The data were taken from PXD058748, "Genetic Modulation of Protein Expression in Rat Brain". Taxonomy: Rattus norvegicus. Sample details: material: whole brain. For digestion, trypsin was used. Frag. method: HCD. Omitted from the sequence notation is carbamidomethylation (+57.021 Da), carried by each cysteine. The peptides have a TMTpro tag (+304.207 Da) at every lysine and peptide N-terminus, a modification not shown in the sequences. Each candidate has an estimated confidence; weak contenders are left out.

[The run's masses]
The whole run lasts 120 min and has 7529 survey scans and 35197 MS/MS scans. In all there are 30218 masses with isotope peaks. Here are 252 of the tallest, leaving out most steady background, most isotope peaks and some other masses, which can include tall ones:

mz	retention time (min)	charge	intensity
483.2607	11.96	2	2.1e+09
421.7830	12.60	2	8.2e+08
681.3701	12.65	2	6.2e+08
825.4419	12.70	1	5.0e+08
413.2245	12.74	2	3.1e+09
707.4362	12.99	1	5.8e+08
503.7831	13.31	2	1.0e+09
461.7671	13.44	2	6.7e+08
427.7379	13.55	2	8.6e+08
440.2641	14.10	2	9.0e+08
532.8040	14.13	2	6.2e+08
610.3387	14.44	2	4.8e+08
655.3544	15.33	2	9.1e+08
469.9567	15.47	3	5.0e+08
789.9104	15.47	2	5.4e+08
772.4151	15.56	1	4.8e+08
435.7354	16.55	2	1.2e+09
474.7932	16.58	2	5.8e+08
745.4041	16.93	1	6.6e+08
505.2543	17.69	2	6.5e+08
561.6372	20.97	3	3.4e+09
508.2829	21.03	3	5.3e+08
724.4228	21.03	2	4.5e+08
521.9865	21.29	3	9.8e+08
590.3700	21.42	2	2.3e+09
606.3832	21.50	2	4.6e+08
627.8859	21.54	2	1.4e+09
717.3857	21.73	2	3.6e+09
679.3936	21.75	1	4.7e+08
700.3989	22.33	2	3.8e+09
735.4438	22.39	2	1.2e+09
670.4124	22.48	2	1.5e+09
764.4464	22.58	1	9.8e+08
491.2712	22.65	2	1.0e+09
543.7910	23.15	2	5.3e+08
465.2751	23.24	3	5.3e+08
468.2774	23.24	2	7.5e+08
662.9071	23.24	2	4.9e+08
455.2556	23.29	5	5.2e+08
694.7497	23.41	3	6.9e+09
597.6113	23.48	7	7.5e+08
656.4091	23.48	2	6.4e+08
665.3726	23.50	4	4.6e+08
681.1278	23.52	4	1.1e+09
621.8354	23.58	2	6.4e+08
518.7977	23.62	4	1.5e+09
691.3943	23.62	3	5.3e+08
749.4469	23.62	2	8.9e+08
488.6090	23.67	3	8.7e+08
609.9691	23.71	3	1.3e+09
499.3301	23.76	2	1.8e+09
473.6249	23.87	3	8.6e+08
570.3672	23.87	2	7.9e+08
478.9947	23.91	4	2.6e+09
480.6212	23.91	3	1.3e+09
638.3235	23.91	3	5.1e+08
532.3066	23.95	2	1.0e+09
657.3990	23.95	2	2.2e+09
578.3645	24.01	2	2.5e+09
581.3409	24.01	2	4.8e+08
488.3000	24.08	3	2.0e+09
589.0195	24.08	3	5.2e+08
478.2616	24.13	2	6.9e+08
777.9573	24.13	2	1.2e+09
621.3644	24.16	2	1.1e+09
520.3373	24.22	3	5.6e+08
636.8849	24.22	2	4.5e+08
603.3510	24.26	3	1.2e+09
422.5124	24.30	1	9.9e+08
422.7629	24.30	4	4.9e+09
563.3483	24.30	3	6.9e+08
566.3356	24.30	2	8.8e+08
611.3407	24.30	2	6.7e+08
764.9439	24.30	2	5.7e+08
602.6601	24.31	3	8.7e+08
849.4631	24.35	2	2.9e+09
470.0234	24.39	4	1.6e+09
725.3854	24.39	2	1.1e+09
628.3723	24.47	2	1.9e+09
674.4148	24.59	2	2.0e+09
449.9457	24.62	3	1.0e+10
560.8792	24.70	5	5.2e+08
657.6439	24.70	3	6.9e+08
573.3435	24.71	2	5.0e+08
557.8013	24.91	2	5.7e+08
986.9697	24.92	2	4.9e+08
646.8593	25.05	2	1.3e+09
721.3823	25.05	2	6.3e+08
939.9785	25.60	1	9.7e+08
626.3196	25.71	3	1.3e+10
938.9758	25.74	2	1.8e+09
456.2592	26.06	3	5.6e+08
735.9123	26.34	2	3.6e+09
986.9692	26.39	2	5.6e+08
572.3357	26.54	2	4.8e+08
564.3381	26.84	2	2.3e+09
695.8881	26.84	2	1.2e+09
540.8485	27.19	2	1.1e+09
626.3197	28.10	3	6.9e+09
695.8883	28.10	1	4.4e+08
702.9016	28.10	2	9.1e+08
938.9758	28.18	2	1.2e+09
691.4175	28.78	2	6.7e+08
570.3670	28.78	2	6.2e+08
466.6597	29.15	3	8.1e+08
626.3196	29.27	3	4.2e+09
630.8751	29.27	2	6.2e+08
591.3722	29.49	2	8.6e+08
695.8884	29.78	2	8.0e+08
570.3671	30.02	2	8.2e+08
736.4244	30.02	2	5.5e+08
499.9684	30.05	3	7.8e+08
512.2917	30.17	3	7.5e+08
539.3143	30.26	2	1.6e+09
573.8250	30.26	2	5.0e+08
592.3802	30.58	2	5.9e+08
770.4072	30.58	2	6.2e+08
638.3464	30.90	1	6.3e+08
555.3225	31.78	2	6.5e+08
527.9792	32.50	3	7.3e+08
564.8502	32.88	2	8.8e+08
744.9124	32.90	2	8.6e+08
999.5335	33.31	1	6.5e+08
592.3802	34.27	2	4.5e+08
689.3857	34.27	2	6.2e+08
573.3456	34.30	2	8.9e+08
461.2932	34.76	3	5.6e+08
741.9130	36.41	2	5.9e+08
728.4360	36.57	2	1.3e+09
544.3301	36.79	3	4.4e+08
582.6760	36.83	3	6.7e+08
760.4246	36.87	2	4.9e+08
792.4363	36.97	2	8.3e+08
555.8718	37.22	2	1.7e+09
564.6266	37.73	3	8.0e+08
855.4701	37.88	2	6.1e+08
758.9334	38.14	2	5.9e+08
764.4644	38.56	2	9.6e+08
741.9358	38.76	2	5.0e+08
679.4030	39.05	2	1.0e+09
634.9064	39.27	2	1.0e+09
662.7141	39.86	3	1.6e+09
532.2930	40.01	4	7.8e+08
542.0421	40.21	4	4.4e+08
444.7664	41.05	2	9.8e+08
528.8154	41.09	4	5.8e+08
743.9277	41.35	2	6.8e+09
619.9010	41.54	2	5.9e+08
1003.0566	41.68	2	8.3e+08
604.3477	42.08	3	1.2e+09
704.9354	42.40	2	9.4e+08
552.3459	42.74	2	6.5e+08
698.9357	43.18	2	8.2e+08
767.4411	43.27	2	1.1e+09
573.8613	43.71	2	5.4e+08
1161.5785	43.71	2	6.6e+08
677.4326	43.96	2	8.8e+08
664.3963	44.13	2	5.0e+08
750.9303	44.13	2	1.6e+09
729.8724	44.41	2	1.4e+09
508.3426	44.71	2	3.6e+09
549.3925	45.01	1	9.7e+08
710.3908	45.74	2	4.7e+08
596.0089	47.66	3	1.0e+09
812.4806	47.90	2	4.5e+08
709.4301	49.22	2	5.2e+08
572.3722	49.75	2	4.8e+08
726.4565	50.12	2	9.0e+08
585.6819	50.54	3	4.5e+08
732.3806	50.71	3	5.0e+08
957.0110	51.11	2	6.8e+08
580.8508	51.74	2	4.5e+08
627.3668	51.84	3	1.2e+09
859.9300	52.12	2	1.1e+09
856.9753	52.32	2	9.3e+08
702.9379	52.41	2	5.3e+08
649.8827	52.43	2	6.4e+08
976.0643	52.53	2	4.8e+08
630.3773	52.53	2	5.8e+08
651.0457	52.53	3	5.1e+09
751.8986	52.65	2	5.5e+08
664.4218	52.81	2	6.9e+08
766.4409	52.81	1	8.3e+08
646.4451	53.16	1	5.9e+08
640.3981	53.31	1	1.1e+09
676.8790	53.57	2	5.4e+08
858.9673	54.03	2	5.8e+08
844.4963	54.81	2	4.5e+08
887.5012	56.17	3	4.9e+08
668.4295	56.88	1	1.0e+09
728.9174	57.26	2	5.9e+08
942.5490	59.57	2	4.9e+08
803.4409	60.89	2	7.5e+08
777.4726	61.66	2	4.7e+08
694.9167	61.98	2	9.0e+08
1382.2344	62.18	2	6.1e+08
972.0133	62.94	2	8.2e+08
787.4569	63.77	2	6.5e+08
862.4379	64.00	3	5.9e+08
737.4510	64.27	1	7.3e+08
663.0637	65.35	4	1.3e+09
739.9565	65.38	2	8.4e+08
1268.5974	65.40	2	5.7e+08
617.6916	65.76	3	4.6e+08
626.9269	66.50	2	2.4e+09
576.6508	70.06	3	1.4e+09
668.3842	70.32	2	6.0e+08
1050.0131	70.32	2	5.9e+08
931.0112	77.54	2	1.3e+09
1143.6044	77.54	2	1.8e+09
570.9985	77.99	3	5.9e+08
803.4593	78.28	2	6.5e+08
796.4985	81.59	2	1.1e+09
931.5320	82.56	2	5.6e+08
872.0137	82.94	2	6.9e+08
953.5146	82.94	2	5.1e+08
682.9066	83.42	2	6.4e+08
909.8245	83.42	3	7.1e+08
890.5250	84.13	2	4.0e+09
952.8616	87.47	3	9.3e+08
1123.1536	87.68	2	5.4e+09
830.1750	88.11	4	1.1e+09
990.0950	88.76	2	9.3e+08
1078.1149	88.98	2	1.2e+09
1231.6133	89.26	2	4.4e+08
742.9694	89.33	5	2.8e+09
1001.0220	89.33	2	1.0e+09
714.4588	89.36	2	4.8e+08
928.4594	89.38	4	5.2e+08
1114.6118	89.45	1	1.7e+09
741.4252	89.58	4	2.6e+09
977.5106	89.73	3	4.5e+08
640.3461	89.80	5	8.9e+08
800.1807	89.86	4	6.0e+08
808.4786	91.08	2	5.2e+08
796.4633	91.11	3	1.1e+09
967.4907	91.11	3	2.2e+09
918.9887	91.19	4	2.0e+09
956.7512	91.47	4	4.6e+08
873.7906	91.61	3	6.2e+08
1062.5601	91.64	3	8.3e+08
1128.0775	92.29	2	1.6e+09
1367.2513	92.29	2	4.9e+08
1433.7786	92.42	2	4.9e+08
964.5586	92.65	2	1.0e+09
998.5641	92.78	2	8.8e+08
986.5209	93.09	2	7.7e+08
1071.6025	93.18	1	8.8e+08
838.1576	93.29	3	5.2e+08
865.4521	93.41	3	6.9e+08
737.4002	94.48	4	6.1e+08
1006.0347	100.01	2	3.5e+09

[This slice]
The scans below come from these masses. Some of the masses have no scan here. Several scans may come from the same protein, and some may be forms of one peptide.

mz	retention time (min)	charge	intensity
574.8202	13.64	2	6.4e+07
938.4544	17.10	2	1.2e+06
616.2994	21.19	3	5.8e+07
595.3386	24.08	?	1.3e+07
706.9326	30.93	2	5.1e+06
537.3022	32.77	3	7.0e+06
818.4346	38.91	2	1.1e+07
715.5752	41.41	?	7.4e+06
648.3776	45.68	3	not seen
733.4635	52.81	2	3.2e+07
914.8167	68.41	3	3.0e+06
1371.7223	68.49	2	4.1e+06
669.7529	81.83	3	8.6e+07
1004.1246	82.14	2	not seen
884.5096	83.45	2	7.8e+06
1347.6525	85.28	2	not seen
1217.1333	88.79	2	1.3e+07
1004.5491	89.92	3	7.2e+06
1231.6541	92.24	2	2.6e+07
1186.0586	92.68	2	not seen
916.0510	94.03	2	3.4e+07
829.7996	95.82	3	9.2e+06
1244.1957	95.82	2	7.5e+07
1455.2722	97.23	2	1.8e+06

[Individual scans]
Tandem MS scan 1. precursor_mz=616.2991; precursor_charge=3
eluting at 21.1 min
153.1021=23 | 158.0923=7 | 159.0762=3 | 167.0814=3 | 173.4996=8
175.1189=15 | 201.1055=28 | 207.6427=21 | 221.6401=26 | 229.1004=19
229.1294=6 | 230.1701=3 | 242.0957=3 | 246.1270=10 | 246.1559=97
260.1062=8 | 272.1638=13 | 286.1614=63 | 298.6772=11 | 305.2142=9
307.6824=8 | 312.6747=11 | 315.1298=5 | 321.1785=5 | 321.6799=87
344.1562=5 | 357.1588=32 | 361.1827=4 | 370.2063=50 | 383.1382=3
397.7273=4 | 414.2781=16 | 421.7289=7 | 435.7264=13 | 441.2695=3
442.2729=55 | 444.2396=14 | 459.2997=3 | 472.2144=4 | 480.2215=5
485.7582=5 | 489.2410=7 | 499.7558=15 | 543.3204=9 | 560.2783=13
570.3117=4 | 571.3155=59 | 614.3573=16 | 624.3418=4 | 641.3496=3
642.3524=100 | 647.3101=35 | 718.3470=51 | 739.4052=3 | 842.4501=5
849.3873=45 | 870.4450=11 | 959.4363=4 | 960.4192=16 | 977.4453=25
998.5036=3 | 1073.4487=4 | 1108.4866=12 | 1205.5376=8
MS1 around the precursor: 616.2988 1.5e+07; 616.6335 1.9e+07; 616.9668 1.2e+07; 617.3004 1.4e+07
Leading candidate: HEAPMQMASAQDAR, 0.99
From: Ras-related protein Rab-3C (Rab3c, P62824)
Annotation:
175.1189 → y1
246.1559 → y2
361.1827 → y3
489.2410 → y4
560.2783 → y5
647.3101 → y6
718.3470 → y7
849.3873 → y8
977.4453 → y9
1108.4866 → y10
1205.5376 → y11
442.2729 → b1
221.6401 → b1^2
571.3155 → b2
286.1614 → b2^2
642.3524 → b3
321.6799 → b3^2
739.4052 → b4
370.2063 → b4^2
870.4450 → b5
435.7264 → b5^2
998.5036 → b6
499.7558 → b6^2
158.0923 → y1-NH3
229.1294 → y2-NH3
344.1562 → y3-NH3
472.2144 → y4-NH3
959.4363 → y9-H2O
960.4192 → y9-NH3
480.2215 → y9-H2O^2
624.3418 → b3-H2O
312.6747 → b3-H2O^2
414.2781 → a1
543.3204 → a2
614.3573 → a3
842.4501 → a5
159.0762 → internal AS
201.1055 → internal PM-CO
229.1004 → internal PM
260.1062 → internal MQ
315.1298 → internal AQD
357.1588 → internal PMQ
305.2142 → cleaved tag

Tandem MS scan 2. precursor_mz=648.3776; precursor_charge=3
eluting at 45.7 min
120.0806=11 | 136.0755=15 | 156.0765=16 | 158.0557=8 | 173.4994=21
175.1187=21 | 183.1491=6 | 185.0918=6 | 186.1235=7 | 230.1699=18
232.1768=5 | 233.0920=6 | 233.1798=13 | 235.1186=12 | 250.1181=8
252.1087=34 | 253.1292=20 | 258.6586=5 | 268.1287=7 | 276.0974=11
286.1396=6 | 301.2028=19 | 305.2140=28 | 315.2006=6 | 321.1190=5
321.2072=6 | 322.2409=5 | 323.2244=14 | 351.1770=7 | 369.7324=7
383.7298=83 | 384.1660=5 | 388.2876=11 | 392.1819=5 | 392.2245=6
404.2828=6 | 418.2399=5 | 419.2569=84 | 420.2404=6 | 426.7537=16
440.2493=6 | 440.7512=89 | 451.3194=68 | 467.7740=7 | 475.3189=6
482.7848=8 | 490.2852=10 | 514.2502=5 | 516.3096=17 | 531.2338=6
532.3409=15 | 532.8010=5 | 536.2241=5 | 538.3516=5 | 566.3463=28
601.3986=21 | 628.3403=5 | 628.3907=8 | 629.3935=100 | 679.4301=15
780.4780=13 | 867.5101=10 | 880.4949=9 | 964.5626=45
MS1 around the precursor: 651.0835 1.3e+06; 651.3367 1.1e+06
Leading candidate: NPIHNVPSTLDK, 0.99
From: NHS actin remodeling regulator (Nhs, A0A0G2JXJ0)
Annotation:
451.3194 → y1
566.3463 → y2
679.4301 → y3
780.4780 → y4
867.5101 → y5
964.5626 → y6
482.7848 → y6^2
419.2569 → b1
516.3096 → b2
629.3935 → b3
383.7298 → b4^2
880.4949 → b5
440.7512 → b5^2
490.2852 → b6^2
601.3986 → a3
185.0918 → internal PS
252.1087 → internal HN
268.1287 → internal PST-H2O
286.1396 → internal PST
351.1770 → internal HNV
514.2502 → internal PSTLD
305.2140 → cleaved tag

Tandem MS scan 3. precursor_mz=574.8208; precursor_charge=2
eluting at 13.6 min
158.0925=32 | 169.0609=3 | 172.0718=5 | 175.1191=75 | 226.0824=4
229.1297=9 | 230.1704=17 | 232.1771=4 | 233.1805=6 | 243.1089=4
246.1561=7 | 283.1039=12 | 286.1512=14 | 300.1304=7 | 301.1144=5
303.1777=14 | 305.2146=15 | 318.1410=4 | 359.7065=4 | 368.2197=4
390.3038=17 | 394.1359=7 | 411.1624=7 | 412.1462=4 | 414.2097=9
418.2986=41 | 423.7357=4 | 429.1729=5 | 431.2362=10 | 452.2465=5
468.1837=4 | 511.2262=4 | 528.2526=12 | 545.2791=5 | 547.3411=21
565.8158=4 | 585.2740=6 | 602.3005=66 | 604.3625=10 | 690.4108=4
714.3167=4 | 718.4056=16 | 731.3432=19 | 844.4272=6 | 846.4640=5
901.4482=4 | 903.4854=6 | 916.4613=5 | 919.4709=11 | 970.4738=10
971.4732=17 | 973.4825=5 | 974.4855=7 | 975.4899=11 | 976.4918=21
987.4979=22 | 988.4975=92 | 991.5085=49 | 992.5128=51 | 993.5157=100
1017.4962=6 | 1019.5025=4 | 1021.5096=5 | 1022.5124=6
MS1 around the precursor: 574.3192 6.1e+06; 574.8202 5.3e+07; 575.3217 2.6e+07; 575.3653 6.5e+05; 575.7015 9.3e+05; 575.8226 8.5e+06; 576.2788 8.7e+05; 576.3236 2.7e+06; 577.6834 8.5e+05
Leading candidate: IEGNQGAR, 0.99
From: Complement C3 (C3, P01026)
Annotation:
175.1191 → y1
246.1561 → y2
303.1777 → y3
431.2362 → y4
545.2791 → y5
602.3005 → y6
731.3432 → y7
418.2986 → b1
547.3411 → b2
604.3625 → b3
718.4056 → b4
846.4640 → b5
903.4854 → b6
158.0925 → y1-NH3
229.1297 → y2-NH3
286.1512 → y3-NH3
414.2097 → y4-NH3
528.2526 → y5-NH3
585.2740 → y6-NH3
714.3167 → y7-NH3
390.3038 → a1
690.4108 → a4
565.8158 → prec-H2O^2
172.0718 → internal GN
243.1089 → internal NQ
283.1039 → internal EGN-H2O
300.1304 → internal GNQ
301.1144 → internal EGN
429.1729 → internal EGNQ
305.2146 → cleaved tag

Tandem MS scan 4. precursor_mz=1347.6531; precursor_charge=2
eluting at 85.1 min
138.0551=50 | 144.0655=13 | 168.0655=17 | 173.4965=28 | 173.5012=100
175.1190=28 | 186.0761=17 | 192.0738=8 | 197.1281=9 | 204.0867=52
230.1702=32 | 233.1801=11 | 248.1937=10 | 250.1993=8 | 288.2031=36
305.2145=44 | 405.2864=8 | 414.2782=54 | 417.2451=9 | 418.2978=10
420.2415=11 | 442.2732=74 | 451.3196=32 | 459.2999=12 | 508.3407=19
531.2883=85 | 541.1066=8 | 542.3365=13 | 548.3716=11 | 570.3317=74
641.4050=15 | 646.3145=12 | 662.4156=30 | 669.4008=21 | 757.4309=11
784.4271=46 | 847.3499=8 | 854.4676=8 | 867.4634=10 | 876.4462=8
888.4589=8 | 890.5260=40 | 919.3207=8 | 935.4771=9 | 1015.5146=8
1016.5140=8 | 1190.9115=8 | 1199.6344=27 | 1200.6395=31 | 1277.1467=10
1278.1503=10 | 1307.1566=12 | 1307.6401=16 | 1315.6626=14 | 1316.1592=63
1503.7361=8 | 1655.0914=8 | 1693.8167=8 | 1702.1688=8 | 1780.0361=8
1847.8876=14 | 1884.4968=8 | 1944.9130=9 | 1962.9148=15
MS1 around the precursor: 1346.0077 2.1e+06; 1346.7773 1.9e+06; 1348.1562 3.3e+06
Leading candidate: HQVDM[+15.9949]ASYQDAIQQLDNELR, 0.99
From: Neurofilament heavy polypeptide (Nefh, P16884)
Annotation:
175.1190 → y1
288.2031 → y2
417.2451 → y3
531.2883 → y4
646.3145 → y5
1015.5146 → y8
1199.6344 → y10
442.2732 → b1
570.3317 → b2
669.4008 → b3
784.4271 → b4
867.4634 → b5-CH4SO
414.2782 → a1
542.3365 → a2
641.4050 → a3
1315.6626 → prec-CH4SO^2
305.2145 → cleaved tag
1016.5140 → y8 iso1
1200.6395 → y10 iso1

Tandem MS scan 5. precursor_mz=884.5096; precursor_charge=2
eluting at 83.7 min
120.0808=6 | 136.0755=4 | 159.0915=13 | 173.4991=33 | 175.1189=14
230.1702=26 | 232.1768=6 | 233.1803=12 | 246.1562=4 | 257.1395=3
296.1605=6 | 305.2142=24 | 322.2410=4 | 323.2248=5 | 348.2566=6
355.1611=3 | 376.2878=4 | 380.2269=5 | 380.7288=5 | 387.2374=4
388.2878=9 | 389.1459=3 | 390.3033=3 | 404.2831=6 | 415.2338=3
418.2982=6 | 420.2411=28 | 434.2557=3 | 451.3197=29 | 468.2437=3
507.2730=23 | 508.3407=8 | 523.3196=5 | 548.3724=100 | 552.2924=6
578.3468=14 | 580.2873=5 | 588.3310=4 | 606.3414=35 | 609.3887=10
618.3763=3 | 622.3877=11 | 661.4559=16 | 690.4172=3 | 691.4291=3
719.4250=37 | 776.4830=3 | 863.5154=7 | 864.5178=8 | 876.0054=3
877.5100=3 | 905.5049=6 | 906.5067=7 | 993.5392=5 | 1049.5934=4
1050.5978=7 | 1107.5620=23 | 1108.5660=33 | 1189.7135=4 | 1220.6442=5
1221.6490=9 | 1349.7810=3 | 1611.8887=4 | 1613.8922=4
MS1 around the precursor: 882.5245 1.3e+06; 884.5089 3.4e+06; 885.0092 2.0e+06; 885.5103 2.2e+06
Leading candidate: DSVLWSDIPK, 0.99
From: Peroxisomal acyl-coenzyme A oxidase 3 (Acox3, Q63448)
Annotation:
451.3197 → y1
548.3724 → y2
661.4559 → y3
776.4830 → y4
863.5154 → y5
1049.5934 → y6
420.2411 → b1
507.2730 → b2
606.3414 → b3
719.4250 → b4
905.5049 → b5
1107.5620 → b7
1220.6442 → b8
588.3310 → b3-H2O
578.3468 → a3
691.4291 → a4
877.5100 → a5
389.1459 → internal WSD
159.0915 → immonium W
305.2142 → cleaved tag
906.5067 → b5 iso1

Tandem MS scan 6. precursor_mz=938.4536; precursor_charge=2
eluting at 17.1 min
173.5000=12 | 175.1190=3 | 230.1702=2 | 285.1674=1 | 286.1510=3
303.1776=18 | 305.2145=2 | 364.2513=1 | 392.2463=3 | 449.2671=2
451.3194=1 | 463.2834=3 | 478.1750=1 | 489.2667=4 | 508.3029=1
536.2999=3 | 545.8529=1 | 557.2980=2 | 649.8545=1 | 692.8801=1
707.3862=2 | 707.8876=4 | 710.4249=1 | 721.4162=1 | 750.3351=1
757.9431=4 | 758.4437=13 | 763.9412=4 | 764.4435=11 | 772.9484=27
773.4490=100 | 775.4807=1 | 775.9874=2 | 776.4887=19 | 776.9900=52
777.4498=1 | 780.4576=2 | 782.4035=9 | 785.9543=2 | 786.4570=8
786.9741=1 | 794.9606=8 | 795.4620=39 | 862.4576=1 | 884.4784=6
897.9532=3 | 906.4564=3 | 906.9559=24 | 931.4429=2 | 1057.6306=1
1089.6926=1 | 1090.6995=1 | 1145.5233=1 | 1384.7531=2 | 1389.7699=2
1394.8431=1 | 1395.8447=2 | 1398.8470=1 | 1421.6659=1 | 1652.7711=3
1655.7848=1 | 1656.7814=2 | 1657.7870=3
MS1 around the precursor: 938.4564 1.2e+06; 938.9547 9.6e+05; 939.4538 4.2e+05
Leading candidate: SGSGM[+15.9949]SVISSSSADQR, 0.90
From: Intersectin-1 (Itsn1, Q9WVE9)
Annotation:
175.1190 → y1
303.1776 → y2
750.3351 → y7
392.2463 → b1
449.2671 → b2
536.2999 → b3
285.1674 → y2-H2O
286.1510 → y2-NH3
862.4576 → b7-CH4SO
364.2513 → a1
508.3029 → a3
906.4564 → prec-CH4SO^2
305.2145 → cleaved tag

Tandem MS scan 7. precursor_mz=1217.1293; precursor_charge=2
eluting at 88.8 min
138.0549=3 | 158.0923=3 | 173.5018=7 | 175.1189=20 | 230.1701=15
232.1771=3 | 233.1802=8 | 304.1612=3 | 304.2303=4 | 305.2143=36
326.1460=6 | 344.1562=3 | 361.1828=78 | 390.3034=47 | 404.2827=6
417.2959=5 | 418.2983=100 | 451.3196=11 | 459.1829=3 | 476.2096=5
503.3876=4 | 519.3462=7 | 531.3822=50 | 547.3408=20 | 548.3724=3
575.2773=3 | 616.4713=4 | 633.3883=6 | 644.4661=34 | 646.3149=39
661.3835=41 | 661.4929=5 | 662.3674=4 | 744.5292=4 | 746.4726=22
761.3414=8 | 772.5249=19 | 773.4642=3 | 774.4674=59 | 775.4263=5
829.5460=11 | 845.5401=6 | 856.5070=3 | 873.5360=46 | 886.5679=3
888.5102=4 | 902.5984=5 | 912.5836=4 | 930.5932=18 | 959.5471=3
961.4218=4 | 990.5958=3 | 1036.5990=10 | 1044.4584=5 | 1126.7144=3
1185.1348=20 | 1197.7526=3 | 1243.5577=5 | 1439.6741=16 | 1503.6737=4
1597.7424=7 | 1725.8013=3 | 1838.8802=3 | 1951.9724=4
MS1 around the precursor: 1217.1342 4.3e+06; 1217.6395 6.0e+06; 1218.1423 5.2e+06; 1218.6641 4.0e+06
Leading candidate: ILLQGTPVAQM[+15.9949]AEDAVDGER, 0.99
From: Complement C3 (C3, P01026)
Annotation:
175.1189 → y1
304.1612 → y2
361.1828 → y3
476.2096 → y4
575.2773 → y5
646.3149 → y6
761.3414 → y7
961.4218 → y9
1503.6737 → y14
418.2983 → b1
531.3822 → b2
644.4661 → b3
772.5249 → b4
829.5460 → b5
930.5932 → b6
1126.7144 → b8
1197.7526 → b9
158.0923 → y1-NH3
344.1562 → y3-NH3
459.1829 → y4-NH3
1044.4584 → y10-CH4SO
1243.5577 → y12-CH4SO
1439.6741 → y14-CH4SO
1597.7424 → y16-CH4SO
1725.8013 → y17-CH4SO
1838.8802 → y18-CH4SO
1951.9724 → y19-CH4SO
912.5836 → b6-H2O
390.3034 → a1
503.3876 → a2
616.4713 → a3
744.5292 → a4
902.5984 → a6
1185.1348 → prec-CH4SO^2
305.2143 → cleaved tag

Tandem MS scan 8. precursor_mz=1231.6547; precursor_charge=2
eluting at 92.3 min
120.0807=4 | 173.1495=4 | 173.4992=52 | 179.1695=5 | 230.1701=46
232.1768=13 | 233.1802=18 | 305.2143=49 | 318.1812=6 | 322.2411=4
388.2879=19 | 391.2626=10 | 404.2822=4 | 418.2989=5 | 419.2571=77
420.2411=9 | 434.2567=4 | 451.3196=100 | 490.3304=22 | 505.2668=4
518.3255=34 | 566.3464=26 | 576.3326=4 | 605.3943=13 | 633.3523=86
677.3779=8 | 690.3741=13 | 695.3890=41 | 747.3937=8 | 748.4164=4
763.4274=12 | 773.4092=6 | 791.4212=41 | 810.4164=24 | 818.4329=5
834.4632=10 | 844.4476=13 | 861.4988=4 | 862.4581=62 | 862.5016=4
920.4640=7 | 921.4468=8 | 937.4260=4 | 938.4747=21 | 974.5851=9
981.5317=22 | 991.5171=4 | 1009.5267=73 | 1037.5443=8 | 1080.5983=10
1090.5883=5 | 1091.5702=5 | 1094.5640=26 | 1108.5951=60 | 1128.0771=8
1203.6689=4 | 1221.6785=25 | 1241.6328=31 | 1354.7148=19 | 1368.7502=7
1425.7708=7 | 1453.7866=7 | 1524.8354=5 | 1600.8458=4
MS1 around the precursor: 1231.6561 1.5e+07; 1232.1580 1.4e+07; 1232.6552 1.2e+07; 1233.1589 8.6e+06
Leading candidate: NVDGTAFVIFGVQDEDK, 0.99
From: Complement C3 (C3, P01026)
Annotation:
451.3196 → y1
566.3464 → y2
695.3890 → y3
810.4164 → y4
938.4747 → y5
1037.5443 → y6
1094.5640 → y7
1241.6328 → y8
1354.7148 → y9
1453.7866 → y10
1600.8458 → y11
419.2571 → b1
518.3255 → b2
633.3523 → b3
690.3741 → b4
791.4212 → b5
862.4581 → b6
1009.5267 → b7
1108.5951 → b8
1221.6785 → b9
1368.7502 → b10
1425.7708 → b11
1524.8354 → b12
677.3779 → y3-H2O
920.4640 → y5-H2O
921.4468 → y5-NH3
773.4092 → b5-H2O
844.4476 → b6-H2O
991.5171 → b7-H2O
1090.5883 → b8-H2O
1091.5702 → b8-NH3
1203.6689 → b9-H2O
391.2626 → a1
490.3304 → a2
763.4274 → a5
834.4632 → a6
981.5317 → a7
1080.5983 → a8
318.1812 → internal AFV
120.0807 → immonium F
305.2143 → cleaved tag

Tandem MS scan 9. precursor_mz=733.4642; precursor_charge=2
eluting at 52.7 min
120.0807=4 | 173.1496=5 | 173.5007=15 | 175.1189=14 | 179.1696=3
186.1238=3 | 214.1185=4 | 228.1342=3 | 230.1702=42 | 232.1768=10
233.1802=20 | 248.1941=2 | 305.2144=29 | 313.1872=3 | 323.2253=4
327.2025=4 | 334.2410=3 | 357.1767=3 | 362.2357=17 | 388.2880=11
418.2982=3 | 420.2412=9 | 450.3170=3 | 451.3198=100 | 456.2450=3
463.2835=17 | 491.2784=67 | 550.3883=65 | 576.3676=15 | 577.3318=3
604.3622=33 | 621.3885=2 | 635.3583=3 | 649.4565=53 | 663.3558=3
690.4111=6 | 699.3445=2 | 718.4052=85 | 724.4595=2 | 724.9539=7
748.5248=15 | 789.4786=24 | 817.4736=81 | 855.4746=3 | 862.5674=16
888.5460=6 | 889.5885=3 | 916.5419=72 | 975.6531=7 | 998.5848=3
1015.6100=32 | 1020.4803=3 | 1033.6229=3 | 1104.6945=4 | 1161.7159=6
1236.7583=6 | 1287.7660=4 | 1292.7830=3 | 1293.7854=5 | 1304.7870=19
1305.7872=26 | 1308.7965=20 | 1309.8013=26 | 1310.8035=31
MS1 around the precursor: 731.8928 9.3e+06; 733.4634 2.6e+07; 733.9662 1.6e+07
Leading candidate: GEINVVVK, 0.99
From: C2 calcium-dependent domain containing 5 (C2cd5, A0ABK0LND7)
Annotation:
451.3198 → y1
550.3883 → y2
649.4565 → y3
748.5248 → y4
862.5674 → y5
975.6531 → y6
1104.6945 → y7
362.2357 → b1
491.2784 → b2
604.3622 → b3
718.4052 → b4
817.4736 → b5
916.5419 → b6
1015.6100 → b7
998.5848 → b7-NH3
334.2410 → a1
463.2835 → a2
576.3676 → a3
690.4111 → a4
789.4786 → a5
888.5460 → a6
724.4595 → prec-H2O^2
724.9539 → prec-NH3^2
186.1238 → internal NV-CO
214.1185 → internal NV
228.1342 → internal IN
313.1872 → internal NVV
327.2025 → internal INV
357.1767 → internal EIN
456.2450 → internal EINV
305.2144 → cleaved tag

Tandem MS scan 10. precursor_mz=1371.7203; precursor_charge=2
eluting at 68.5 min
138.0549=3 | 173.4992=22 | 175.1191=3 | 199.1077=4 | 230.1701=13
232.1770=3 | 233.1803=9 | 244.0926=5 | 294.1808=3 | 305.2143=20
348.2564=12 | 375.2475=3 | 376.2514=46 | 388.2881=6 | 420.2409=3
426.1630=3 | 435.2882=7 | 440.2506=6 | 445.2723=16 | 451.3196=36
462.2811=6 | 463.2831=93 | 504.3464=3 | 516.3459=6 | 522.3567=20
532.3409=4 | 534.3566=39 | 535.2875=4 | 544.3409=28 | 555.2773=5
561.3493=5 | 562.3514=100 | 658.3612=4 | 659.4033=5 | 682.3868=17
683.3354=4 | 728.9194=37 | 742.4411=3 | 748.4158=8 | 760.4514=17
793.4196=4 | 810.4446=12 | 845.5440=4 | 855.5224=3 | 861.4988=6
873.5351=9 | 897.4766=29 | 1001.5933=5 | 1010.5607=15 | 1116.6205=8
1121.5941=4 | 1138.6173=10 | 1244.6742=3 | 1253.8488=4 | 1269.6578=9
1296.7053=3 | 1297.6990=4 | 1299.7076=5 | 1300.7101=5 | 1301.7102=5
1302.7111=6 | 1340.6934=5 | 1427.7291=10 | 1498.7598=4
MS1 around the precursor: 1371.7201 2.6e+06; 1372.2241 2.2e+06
Leading candidate: ASVPTIQDQASAMQLSQCAK, 0.99
From: Talin 1 (Tln1, G3V852)
Annotation:
451.3196 → y1
522.3567 → y2
682.3868 → y3
810.4446 → y4
897.4766 → y5
1010.5607 → y6
1138.6173 → y7
1269.6578 → y8
1340.6934 → y9
1427.7291 → y10
1498.7598 → y11
376.2514 → b1
463.2831 → b2
562.3514 → b3
659.4033 → b4
760.4514 → b5
873.5351 → b6
1001.5933 → b7
1116.6205 → b8
1244.6742 → b9
504.3464 → y2-H2O
793.4196 → y4-NH3
1121.5941 → y7-NH3
445.2723 → b2-H2O
544.3409 → b3-H2O
742.4411 → b5-H2O
855.5224 → b6-H2O
1297.6990 → b10-H2O
348.2564 → a1
435.2882 → a2
534.3566 → a3
845.5440 → a6
199.1077 → internal PT
244.0926 → internal QD
440.2506 → internal PTIQ
555.2773 → internal PTIQD
683.3354 → internal PTIQDQ
305.2143 → cleaved tag

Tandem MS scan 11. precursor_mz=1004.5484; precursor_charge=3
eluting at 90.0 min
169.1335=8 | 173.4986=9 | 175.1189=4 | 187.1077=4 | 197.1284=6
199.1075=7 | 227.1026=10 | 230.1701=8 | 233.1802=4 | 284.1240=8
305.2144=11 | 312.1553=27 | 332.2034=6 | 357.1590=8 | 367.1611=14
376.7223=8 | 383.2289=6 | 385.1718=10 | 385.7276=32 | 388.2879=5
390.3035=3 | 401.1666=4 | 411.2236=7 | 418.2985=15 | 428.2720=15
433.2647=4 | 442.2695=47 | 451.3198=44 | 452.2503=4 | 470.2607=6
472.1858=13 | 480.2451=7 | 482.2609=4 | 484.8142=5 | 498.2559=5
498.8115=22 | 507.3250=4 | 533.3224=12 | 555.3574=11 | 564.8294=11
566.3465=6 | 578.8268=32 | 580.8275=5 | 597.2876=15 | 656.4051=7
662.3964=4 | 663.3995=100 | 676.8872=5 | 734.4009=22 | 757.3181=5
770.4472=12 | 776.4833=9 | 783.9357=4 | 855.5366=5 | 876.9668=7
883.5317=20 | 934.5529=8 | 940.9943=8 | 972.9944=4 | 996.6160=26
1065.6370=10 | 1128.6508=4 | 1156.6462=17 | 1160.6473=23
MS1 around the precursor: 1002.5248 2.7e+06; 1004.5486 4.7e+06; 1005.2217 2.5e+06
Leading candidate: LHTNLLCPVDVADVPEGTLPDK, 0.99
From: Iduronate 2-sulfatase (Ids, F1LLW8)
Annotation:
451.3198 → y1
566.3465 → y2
663.3995 → y3
332.2034 → y3^2
776.4833 → y4
934.5529 → y6
1160.6473 → y8
580.8275 → y8^2
418.2985 → b1
555.3574 → b2
656.4051 → b3
770.4472 → b4
385.7276 → b4^2
883.5317 → b5
442.2695 → b5^2
996.6160 → b6
498.8115 → b6^2
1156.6462 → b7
578.8268 → b7^2
676.8872 → b9^2
734.4009 → b10^2
783.9357 → b11^2
876.9668 → b13^2
376.7223 → b4-H2O^2
433.2647 → b5-H2O^2
390.3035 → a1
855.5366 → a5
1128.6508 → a7
169.1335 → internal PV-CO
197.1284 → internal PV
199.1075 → internal PE-CO
227.1026 → internal PE
284.1240 → internal PEG
312.1553 → internal PVD
357.1590 → internal CPV
385.1718 → internal PEGT
401.1666 → internal DVAD
411.2236 → internal PVDV
472.1858 → internal CPVD
482.2609 → internal PVDVA
498.2559 → internal PEGTL
597.2876 → internal PVDVAD
305.2144 → cleaved tag

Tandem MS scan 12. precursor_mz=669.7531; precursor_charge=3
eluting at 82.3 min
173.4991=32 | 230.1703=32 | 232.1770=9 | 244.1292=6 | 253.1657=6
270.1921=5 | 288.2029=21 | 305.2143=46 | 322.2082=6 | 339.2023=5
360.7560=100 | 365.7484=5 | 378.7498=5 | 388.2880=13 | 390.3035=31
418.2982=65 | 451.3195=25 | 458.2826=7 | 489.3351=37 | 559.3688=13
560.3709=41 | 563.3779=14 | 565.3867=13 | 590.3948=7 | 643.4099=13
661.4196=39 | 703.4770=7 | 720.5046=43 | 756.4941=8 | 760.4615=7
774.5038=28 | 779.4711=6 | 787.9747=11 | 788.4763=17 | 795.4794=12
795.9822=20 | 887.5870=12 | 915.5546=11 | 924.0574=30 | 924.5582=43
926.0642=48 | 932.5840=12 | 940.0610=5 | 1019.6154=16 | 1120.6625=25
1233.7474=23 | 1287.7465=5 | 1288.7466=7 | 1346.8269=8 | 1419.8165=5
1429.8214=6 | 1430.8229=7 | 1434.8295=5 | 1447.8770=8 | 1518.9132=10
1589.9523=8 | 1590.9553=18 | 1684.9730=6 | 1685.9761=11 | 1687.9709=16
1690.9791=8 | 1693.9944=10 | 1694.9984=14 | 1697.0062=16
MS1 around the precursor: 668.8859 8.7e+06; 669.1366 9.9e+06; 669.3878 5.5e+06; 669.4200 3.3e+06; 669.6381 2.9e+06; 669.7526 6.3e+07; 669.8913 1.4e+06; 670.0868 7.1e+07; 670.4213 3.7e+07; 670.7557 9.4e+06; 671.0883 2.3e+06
Leading candidate: IAATILTSPDLRK, 0.99
From: Aspartate aminotransferase, mitochondrial (Got2, P00507)
Annotation:
451.3195 → y1
720.5046 → y3
360.7560 → y3^2
932.5840 → y5
1019.6154 → y6
1120.6625 → y7
1233.7474 → y8
1346.8269 → y9
1447.8770 → y10
1518.9132 → y11
1589.9523 → y12
795.4794 → y12^2
418.2982 → b1
489.3351 → b2
560.3709 → b3
661.4196 → b4
774.5038 → b5
887.5870 → b6
1287.7465 → b10
590.3948 → y2-NH3
703.4770 → y3-NH3
915.5546 → y5-NH3
458.2826 → y5-NH3^2
643.4099 → b4-H2O
756.4941 → b5-H2O
390.3035 → a1
244.1292 → internal AAT
270.1921 → internal LR
305.2143 → cleaved tag
795.9822 → y12^2 iso1
1288.7466 → b10 iso1

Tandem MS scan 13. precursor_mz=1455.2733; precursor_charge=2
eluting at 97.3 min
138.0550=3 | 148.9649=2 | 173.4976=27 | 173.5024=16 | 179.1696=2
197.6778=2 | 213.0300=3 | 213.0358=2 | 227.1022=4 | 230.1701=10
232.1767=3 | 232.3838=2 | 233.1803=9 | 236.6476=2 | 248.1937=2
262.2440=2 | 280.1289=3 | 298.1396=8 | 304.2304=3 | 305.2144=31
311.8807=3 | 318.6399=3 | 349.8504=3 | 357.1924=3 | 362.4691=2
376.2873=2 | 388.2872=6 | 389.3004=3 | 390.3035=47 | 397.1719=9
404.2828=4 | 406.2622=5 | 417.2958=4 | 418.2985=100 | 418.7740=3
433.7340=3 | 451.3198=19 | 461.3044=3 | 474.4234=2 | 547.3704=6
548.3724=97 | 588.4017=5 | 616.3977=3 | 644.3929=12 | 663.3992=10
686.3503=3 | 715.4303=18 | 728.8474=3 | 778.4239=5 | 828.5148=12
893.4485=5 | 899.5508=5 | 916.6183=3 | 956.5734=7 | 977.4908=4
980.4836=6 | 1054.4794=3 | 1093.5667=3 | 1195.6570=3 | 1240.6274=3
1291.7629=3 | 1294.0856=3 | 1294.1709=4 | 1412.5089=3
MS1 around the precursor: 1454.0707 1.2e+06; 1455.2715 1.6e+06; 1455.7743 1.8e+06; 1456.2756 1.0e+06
Leading candidate: IPEALAGPPSDFGLFLSDDDPK, 0.99
From: Talin 1 (Tln1, G3V852)
Annotation:
451.3198 → y1
548.3724 → y2
663.3992 → y3
778.4239 → y4
893.4485 → y5
980.4836 → y6
1093.5667 → y7
1240.6274 → y8
977.4908 → y15^2
418.2985 → b1
644.3929 → b3
715.4303 → b4
828.5148 → b5
899.5508 → b6
956.5734 → b7
390.3035 → a1
616.3977 → a3
227.1022 → internal PE
280.1289 → internal PEA-H2O
298.1396 → internal PEA
397.1719 → internal PPSD
305.2144 → cleaved tag

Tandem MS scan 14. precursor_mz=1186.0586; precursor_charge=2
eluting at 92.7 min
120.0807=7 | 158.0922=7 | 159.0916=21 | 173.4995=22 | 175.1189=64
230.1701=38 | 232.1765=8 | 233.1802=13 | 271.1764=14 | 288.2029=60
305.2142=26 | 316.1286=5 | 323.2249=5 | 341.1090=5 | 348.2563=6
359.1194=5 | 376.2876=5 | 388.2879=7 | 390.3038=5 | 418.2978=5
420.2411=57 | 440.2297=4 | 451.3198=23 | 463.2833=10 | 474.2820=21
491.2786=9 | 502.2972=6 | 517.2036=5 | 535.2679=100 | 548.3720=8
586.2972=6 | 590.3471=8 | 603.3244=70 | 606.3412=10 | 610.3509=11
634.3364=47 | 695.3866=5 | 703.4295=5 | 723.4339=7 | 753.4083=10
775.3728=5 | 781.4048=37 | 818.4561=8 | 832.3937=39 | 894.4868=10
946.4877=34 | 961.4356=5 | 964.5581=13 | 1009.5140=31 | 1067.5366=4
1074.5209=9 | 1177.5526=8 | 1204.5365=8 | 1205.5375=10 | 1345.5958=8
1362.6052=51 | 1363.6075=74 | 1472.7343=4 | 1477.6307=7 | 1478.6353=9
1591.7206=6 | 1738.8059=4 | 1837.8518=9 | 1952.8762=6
Leading candidate: DDVFLDGTGWEGGDEWIR, 0.99
From: AVL9 cell migration associated (Avl9, A0ABK0LC07)
Annotation:
175.1189 → y1
288.2029 → y2
474.2820 → y3
603.3244 → y4
775.3728 → y6
832.3937 → y7
961.4356 → y8
1204.5365 → y10
1362.6052 → y12
1477.6307 → y13
420.2411 → b1
535.2679 → b2
634.3364 → b3
781.4048 → b4
894.4868 → b5
1009.5140 → b6
158.0922 → y1-NH3
271.1764 → y2-NH3
586.2972 → y4-NH3
606.3412 → a3
753.4083 → a4
1177.5526 → prec-NH3^2
316.1286 → internal WE
359.1194 → internal EGGD
120.0807 → immonium F
159.0916 → immonium W
305.2142 → cleaved tag
1205.5375 → y10 iso1
1363.6075 → y12 iso1
1478.6353 → y13 iso1

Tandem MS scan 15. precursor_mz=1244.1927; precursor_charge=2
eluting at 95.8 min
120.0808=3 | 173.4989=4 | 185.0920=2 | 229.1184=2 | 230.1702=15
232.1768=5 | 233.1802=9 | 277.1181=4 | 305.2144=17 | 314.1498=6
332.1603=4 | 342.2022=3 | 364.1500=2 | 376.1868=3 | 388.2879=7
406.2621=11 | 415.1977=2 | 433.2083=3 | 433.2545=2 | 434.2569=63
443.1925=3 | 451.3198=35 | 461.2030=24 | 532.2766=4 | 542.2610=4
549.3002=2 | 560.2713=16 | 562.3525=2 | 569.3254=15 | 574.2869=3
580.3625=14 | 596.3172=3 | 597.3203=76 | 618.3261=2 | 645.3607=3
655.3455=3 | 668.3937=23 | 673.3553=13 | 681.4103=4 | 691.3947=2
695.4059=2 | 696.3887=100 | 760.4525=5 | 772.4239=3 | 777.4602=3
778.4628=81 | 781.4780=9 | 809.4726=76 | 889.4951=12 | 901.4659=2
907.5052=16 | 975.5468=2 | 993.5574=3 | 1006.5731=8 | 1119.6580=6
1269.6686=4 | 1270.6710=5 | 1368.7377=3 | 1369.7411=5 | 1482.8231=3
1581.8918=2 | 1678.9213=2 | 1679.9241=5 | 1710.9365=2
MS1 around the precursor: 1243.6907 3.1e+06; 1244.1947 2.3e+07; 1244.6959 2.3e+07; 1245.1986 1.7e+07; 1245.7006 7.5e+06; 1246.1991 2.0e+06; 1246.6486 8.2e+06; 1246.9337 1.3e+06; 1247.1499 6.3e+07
Leading candidate: EYVLPSFEVLVEPTEK, 0.99
From: Complement C3 (C3, P01026)
Annotation:
451.3198 → y1
580.3625 → y2
681.4103 → y3
778.4628 → y4
907.5052 → y5
1006.5731 → y6
1119.6580 → y7
1678.9213 → y12
434.2569 → b1
597.3203 → b2
696.3887 → b3
809.4726 → b4
993.5574 → b6
1269.6686 → b8
1368.7377 → b9
562.3525 → y2-H2O
760.4525 → y4-H2O
889.4951 → y5-H2O
975.5468 → b6-H2O
406.2621 → a1
569.3254 → a2
668.3937 → a3
781.4780 → a4
185.0920 → internal PS
229.1184 → internal EV
277.1181 → internal FE
314.1498 → internal PSF-H2O
332.1603 → internal PSF
342.2022 → internal EVL
364.1500 → internal SFE
376.1868 → internal FEV
461.2030 → internal PSFE
560.2713 → internal PSFEV
673.3553 → internal PSFEVL
120.0808 → immonium F
305.2144 → cleaved tag
1270.6710 → b8 iso1

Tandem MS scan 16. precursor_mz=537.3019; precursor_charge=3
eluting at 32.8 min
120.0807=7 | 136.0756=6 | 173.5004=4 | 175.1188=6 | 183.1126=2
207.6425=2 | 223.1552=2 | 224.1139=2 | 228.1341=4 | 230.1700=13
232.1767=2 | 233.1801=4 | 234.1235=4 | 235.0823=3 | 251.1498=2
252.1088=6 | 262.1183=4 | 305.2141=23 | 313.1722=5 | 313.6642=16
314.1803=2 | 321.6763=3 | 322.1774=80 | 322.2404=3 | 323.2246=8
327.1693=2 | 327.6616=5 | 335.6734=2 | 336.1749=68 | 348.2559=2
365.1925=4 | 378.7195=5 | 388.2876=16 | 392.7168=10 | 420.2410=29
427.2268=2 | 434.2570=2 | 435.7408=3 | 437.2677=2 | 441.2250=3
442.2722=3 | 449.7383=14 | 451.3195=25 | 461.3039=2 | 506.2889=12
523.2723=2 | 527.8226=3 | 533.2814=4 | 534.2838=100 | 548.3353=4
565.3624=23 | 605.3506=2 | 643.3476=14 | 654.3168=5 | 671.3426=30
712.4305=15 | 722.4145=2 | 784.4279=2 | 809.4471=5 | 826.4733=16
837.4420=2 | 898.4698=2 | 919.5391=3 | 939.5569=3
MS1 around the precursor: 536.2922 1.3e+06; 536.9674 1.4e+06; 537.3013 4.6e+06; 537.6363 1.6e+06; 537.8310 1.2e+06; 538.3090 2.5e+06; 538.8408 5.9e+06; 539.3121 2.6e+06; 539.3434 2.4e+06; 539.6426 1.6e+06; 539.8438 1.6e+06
Leading candidate: DNHLNFNK, 0.99
From: Intersectin-1 (Itsn1, Q9WVE9)
Annotation:
451.3195 → y1
565.3624 → y2
712.4305 → y3
826.4733 → y4
939.5569 → y5
420.2410 → b1
534.2838 → b2
671.3426 → b3
336.1749 → b3^2
784.4279 → b4
392.7168 → b4^2
898.4698 → b5
449.7383 → b5^2
523.2723 → b6^2
548.3353 → y2-NH3
809.4471 → y4-NH3
654.3168 → b3-NH3
327.1693 → b3-H2O^2
327.6616 → b3-NH3^2
441.2250 → b5-NH3^2
506.2889 → a2
643.3476 → a3
223.1552 → internal HL-CO
224.1139 → internal NH-CO
228.1341 → internal LN
234.1235 → internal NF-CO
251.1498 → internal HL
252.1088 → internal NH
262.1183 → internal NF
365.1925 → internal NHL
120.0807 → immonium F
305.2141 → cleaved tag

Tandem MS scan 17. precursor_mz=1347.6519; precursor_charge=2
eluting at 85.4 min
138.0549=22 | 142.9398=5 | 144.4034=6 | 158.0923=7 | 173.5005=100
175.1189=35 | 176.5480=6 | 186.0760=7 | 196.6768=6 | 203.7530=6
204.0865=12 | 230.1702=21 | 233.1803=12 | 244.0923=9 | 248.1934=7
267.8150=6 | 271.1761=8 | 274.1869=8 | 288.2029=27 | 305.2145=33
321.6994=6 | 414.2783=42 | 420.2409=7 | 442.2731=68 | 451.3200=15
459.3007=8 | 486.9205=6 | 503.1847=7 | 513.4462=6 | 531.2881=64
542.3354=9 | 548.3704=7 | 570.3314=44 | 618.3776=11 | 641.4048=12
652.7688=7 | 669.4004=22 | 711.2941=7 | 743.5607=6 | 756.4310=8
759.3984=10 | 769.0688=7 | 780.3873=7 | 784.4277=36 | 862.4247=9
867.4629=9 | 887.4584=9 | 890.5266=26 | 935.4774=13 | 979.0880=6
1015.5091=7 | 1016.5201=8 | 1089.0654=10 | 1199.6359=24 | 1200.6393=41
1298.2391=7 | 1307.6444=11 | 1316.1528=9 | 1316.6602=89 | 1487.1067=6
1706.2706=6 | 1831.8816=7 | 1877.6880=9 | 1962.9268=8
Same precursor as scan 4 and at about the same time. The peaks in common include that scan's b2, b3, b4, y1, y2, y4, y8 and y10.
Leading candidate: HQVDM[+15.9949]ASYQDAIQQLDNELR, 0.99
From: Neurofilament heavy polypeptide (Nefh, P16884)
Annotation:
175.1189 → y1
288.2029 → y2
531.2881 → y4
759.3984 → y6
887.4584 → y7
1015.5091 → y8
1199.6359 → y10
442.2731 → b1
570.3314 → b2
669.4004 → b3
784.4277 → b4
158.0923 → y1-NH3
271.1761 → y2-NH3
867.4629 → b5-CH4SO
1316.6602 → b9-CH4SO
414.2783 → a1
542.3354 → a2
641.4048 → a3
756.4310 → a4
305.2145 → cleaved tag
1016.5201 → y8 iso1

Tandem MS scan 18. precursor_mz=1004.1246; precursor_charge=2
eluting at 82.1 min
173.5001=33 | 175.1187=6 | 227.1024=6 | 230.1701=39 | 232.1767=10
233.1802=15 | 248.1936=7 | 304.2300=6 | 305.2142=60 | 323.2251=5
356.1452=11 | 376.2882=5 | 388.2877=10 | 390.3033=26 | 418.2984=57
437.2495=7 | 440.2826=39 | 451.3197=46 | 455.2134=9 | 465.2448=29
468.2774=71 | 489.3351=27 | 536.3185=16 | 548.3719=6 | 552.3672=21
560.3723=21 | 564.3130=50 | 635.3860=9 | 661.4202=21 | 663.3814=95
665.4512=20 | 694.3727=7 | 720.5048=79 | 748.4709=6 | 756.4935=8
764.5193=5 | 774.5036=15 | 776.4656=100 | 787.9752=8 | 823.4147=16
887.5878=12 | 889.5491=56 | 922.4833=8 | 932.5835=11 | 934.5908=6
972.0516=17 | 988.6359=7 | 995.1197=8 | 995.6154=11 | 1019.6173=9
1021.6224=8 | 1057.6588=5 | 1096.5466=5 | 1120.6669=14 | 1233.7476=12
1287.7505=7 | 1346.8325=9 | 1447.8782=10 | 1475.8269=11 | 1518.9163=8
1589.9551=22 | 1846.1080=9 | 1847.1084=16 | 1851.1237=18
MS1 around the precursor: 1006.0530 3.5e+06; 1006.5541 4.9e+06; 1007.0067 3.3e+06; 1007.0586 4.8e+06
Same neutral mass as scan 12, at another charge and at about the same time. Shared peaks include scan 12's y5, y6, y7, y8, y9, y10, y11 and y12.
Leading candidate: IAATILTSPDLRK, 0.99
From: Aspartate aminotransferase, mitochondrial (Got2, P00507)
Annotation:
451.3197 → y1
720.5048 → y3
932.5835 → y5
1019.6173 → y6
1120.6669 → y7
1233.7476 → y8
1346.8325 → y9
1447.8782 → y10
1518.9163 → y11
1589.9551 → y12
418.2984 → b1
489.3351 → b2
560.3723 → b3
661.4202 → b4
774.5036 → b5
887.5878 → b6
988.6359 → b7
1287.7505 → b10
756.4935 → b5-H2O
1057.6588 → b8-H2O
390.3033 → a1
995.1197 → prec-H2O^2
995.6154 → prec-NH3^2
305.2142 → cleaved tag

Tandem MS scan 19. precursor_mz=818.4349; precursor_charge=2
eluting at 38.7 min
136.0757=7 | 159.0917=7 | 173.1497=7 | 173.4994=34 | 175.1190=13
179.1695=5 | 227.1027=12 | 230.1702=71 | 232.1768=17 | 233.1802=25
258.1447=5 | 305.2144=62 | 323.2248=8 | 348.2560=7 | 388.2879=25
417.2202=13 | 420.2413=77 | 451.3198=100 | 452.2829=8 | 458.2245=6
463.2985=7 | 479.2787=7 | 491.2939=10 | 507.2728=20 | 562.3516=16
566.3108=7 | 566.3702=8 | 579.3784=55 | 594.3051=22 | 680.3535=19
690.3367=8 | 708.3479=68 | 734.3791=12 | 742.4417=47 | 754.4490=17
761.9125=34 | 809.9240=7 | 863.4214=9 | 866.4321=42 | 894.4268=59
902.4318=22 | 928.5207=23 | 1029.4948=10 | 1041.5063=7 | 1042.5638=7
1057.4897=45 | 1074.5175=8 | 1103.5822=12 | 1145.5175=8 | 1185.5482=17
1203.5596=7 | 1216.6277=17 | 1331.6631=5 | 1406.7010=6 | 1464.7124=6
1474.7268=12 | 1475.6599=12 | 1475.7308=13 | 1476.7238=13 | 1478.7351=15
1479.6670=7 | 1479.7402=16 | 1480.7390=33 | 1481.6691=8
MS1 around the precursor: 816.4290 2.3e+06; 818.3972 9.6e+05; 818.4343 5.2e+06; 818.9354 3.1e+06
Leading candidate: DSSNWYQK, 0.99
From: Inositol polyphosphate 5-phosphatase OCRL (Ocrl, D3ZGS3)
Annotation:
451.3198 → y1
579.3784 → y2
742.4417 → y3
928.5207 → y4
1042.5638 → y5
1216.6277 → y7
420.2413 → b1
507.2728 → b2
594.3051 → b3
708.3479 → b4
894.4268 → b5
1057.4897 → b6
1185.5482 → b7
562.3516 → y2-NH3
690.3367 → b4-H2O
479.2787 → a2
566.3108 → a3
680.3535 → a4
866.4321 → a5
1029.4948 → a6
809.9240 → prec-NH3^2
136.0757 → immonium Y
159.0917 → immonium W
305.2144 → cleaved tag

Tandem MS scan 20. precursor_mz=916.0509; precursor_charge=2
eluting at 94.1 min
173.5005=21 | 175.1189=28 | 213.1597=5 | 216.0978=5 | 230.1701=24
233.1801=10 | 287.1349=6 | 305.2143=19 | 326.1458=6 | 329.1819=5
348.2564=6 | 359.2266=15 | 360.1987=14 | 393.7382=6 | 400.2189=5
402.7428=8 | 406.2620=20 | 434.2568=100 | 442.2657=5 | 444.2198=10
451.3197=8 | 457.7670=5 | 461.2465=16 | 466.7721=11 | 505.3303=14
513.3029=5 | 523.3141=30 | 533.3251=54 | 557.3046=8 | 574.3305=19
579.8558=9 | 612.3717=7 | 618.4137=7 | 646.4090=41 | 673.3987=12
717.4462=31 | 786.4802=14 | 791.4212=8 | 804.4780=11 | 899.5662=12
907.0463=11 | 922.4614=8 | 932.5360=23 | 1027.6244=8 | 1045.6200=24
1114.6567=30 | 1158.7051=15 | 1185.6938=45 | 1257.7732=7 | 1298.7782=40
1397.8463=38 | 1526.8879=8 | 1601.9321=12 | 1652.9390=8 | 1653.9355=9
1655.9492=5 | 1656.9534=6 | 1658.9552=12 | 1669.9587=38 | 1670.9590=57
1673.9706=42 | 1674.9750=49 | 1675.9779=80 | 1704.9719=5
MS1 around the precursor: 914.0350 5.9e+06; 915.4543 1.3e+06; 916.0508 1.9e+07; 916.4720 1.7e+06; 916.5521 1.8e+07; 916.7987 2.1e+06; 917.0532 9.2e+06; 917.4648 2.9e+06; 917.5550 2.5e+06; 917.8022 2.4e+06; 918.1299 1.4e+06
Leading candidate: EVLASQLLVLTGQR, 0.99
From: Rab3 GTPase-activating protein non-catalytic subunit (Rab3gap2, Q5U1Z0)
Annotation:
175.1189 → y1
360.1987 → y3
461.2465 → y4
574.3305 → y5
673.3987 → y6
786.4802 → y7
899.5662 → y8
1027.6244 → y9
1114.6567 → y10
1185.6938 → y11
1298.7782 → y12
1397.8463 → y13
434.2568 → b1
533.3251 → b2
646.4090 → b3
717.4462 → b4
804.4780 → b5
932.5360 → b6
1045.6200 → b7
1158.7051 → b8
1257.7732 → b9
444.2198 → y4-NH3
557.3046 → y5-NH3
406.2620 → a1
505.3303 → a2
618.4137 → a3
907.0463 → prec-H2O^2
213.1597 → internal VL
216.0978 → internal SQ
287.1349 → internal ASQ
329.1819 → internal SQL
400.2189 → internal LASQ
442.2657 → internal SQLL
305.2143 → cleaved tag

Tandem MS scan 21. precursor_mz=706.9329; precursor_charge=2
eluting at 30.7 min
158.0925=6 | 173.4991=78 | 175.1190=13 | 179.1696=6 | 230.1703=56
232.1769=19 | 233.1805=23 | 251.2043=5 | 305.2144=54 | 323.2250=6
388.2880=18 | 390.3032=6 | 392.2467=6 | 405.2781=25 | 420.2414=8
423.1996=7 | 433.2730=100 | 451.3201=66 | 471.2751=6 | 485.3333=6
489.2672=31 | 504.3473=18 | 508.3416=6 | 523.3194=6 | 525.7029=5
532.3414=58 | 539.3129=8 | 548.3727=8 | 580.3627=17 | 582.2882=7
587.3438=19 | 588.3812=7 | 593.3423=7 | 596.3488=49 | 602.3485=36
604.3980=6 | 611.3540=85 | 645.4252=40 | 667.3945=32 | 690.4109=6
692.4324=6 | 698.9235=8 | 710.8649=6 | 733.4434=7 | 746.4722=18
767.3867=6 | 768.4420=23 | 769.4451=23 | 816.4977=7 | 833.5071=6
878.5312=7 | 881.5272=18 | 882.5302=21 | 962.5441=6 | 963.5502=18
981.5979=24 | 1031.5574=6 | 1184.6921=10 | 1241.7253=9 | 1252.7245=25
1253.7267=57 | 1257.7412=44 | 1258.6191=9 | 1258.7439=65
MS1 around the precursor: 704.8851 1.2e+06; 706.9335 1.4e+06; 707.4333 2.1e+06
Leading candidate: QVLTSEK, 0.99
From: Complement C3 (C3, P01026)
Annotation:
451.3201 → y1
580.3627 → y2
667.3945 → y3
768.4420 → y4
881.5272 → y5
433.2730 → b1
532.3414 → b2
645.4252 → b3
746.4722 → b4
833.5071 → b5
962.5441 → b6
405.2781 → a1
504.3473 → a2
305.2144 → cleaved tag

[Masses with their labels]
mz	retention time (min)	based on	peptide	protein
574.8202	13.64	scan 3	IEGNQGAR	C3
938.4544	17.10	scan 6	SGSGM[+15.9949]SVISSSSADQR	Itsn1
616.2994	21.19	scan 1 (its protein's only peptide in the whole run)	HEAPMQMASAQDAR	Rab3c (rests on one peptide)
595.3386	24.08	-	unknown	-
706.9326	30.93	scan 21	QVLTSEK	C3
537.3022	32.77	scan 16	DNHLNFNK	Itsn1
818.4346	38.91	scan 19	DSSNWYQK	Ocrl
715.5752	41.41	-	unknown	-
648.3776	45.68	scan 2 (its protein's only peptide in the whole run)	NPIHNVPSTLDK	Nhs (rests on one peptide)
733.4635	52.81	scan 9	GEINVVVK	C2cd5
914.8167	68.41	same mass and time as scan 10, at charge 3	ASVPTIQDQASAMQLSQCAK	Tln1
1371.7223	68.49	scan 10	ASVPTIQDQASAMQLSQCAK	Tln1
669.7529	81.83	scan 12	IAATILTSPDLRK	Got2
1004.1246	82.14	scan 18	IAATILTSPDLRK	Got2
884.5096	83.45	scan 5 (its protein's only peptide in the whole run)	DSVLWSDIPK	Acox3 (rests on one peptide)
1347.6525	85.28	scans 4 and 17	HQVDM[+15.9949]ASYQDAIQQLDNELR	Nefh
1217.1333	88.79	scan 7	ILLQGTPVAQM[+15.9949]AEDAVDGER	C3
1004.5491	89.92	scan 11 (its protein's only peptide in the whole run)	LHTNLLCPVDVADVPEGTLPDK	Ids (rests on one peptide)
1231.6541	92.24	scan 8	NVDGTAFVIFGVQDEDK	C3
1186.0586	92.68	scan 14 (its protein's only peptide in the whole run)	DDVFLDGTGWEGGDEWIR	Avl9 (rests on one peptide)
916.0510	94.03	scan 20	EVLASQLLVLTGQR	Rab3gap2
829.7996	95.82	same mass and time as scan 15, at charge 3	EYVLPSFEVLVEPTEK	C3
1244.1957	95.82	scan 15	EYVLPSFEVLVEPTEK	C3
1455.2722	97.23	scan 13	IPEALAGPPSDFGLFLSDDDPK	Tln1

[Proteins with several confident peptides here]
- Scans 3, 7, 8, 15 and 21: 5 peptides of Complement C3 (C3, P01026). These scans cover residues 68-74, 226-241, 264-280, 584-591 and 980-999 of its 1663 residues.
- Scans 6 and 16: 2 peptides of Intersectin-1 (Itsn1, Q9WVE9). These scans cover residues 313-328 and 921-928 of its 1713 residues.
- Scans 10 and 13: 2 peptides of Talin 1 (Tln1, G3V852). These scans cover residues 36-57 and 1055-1074 of its 2590 residues.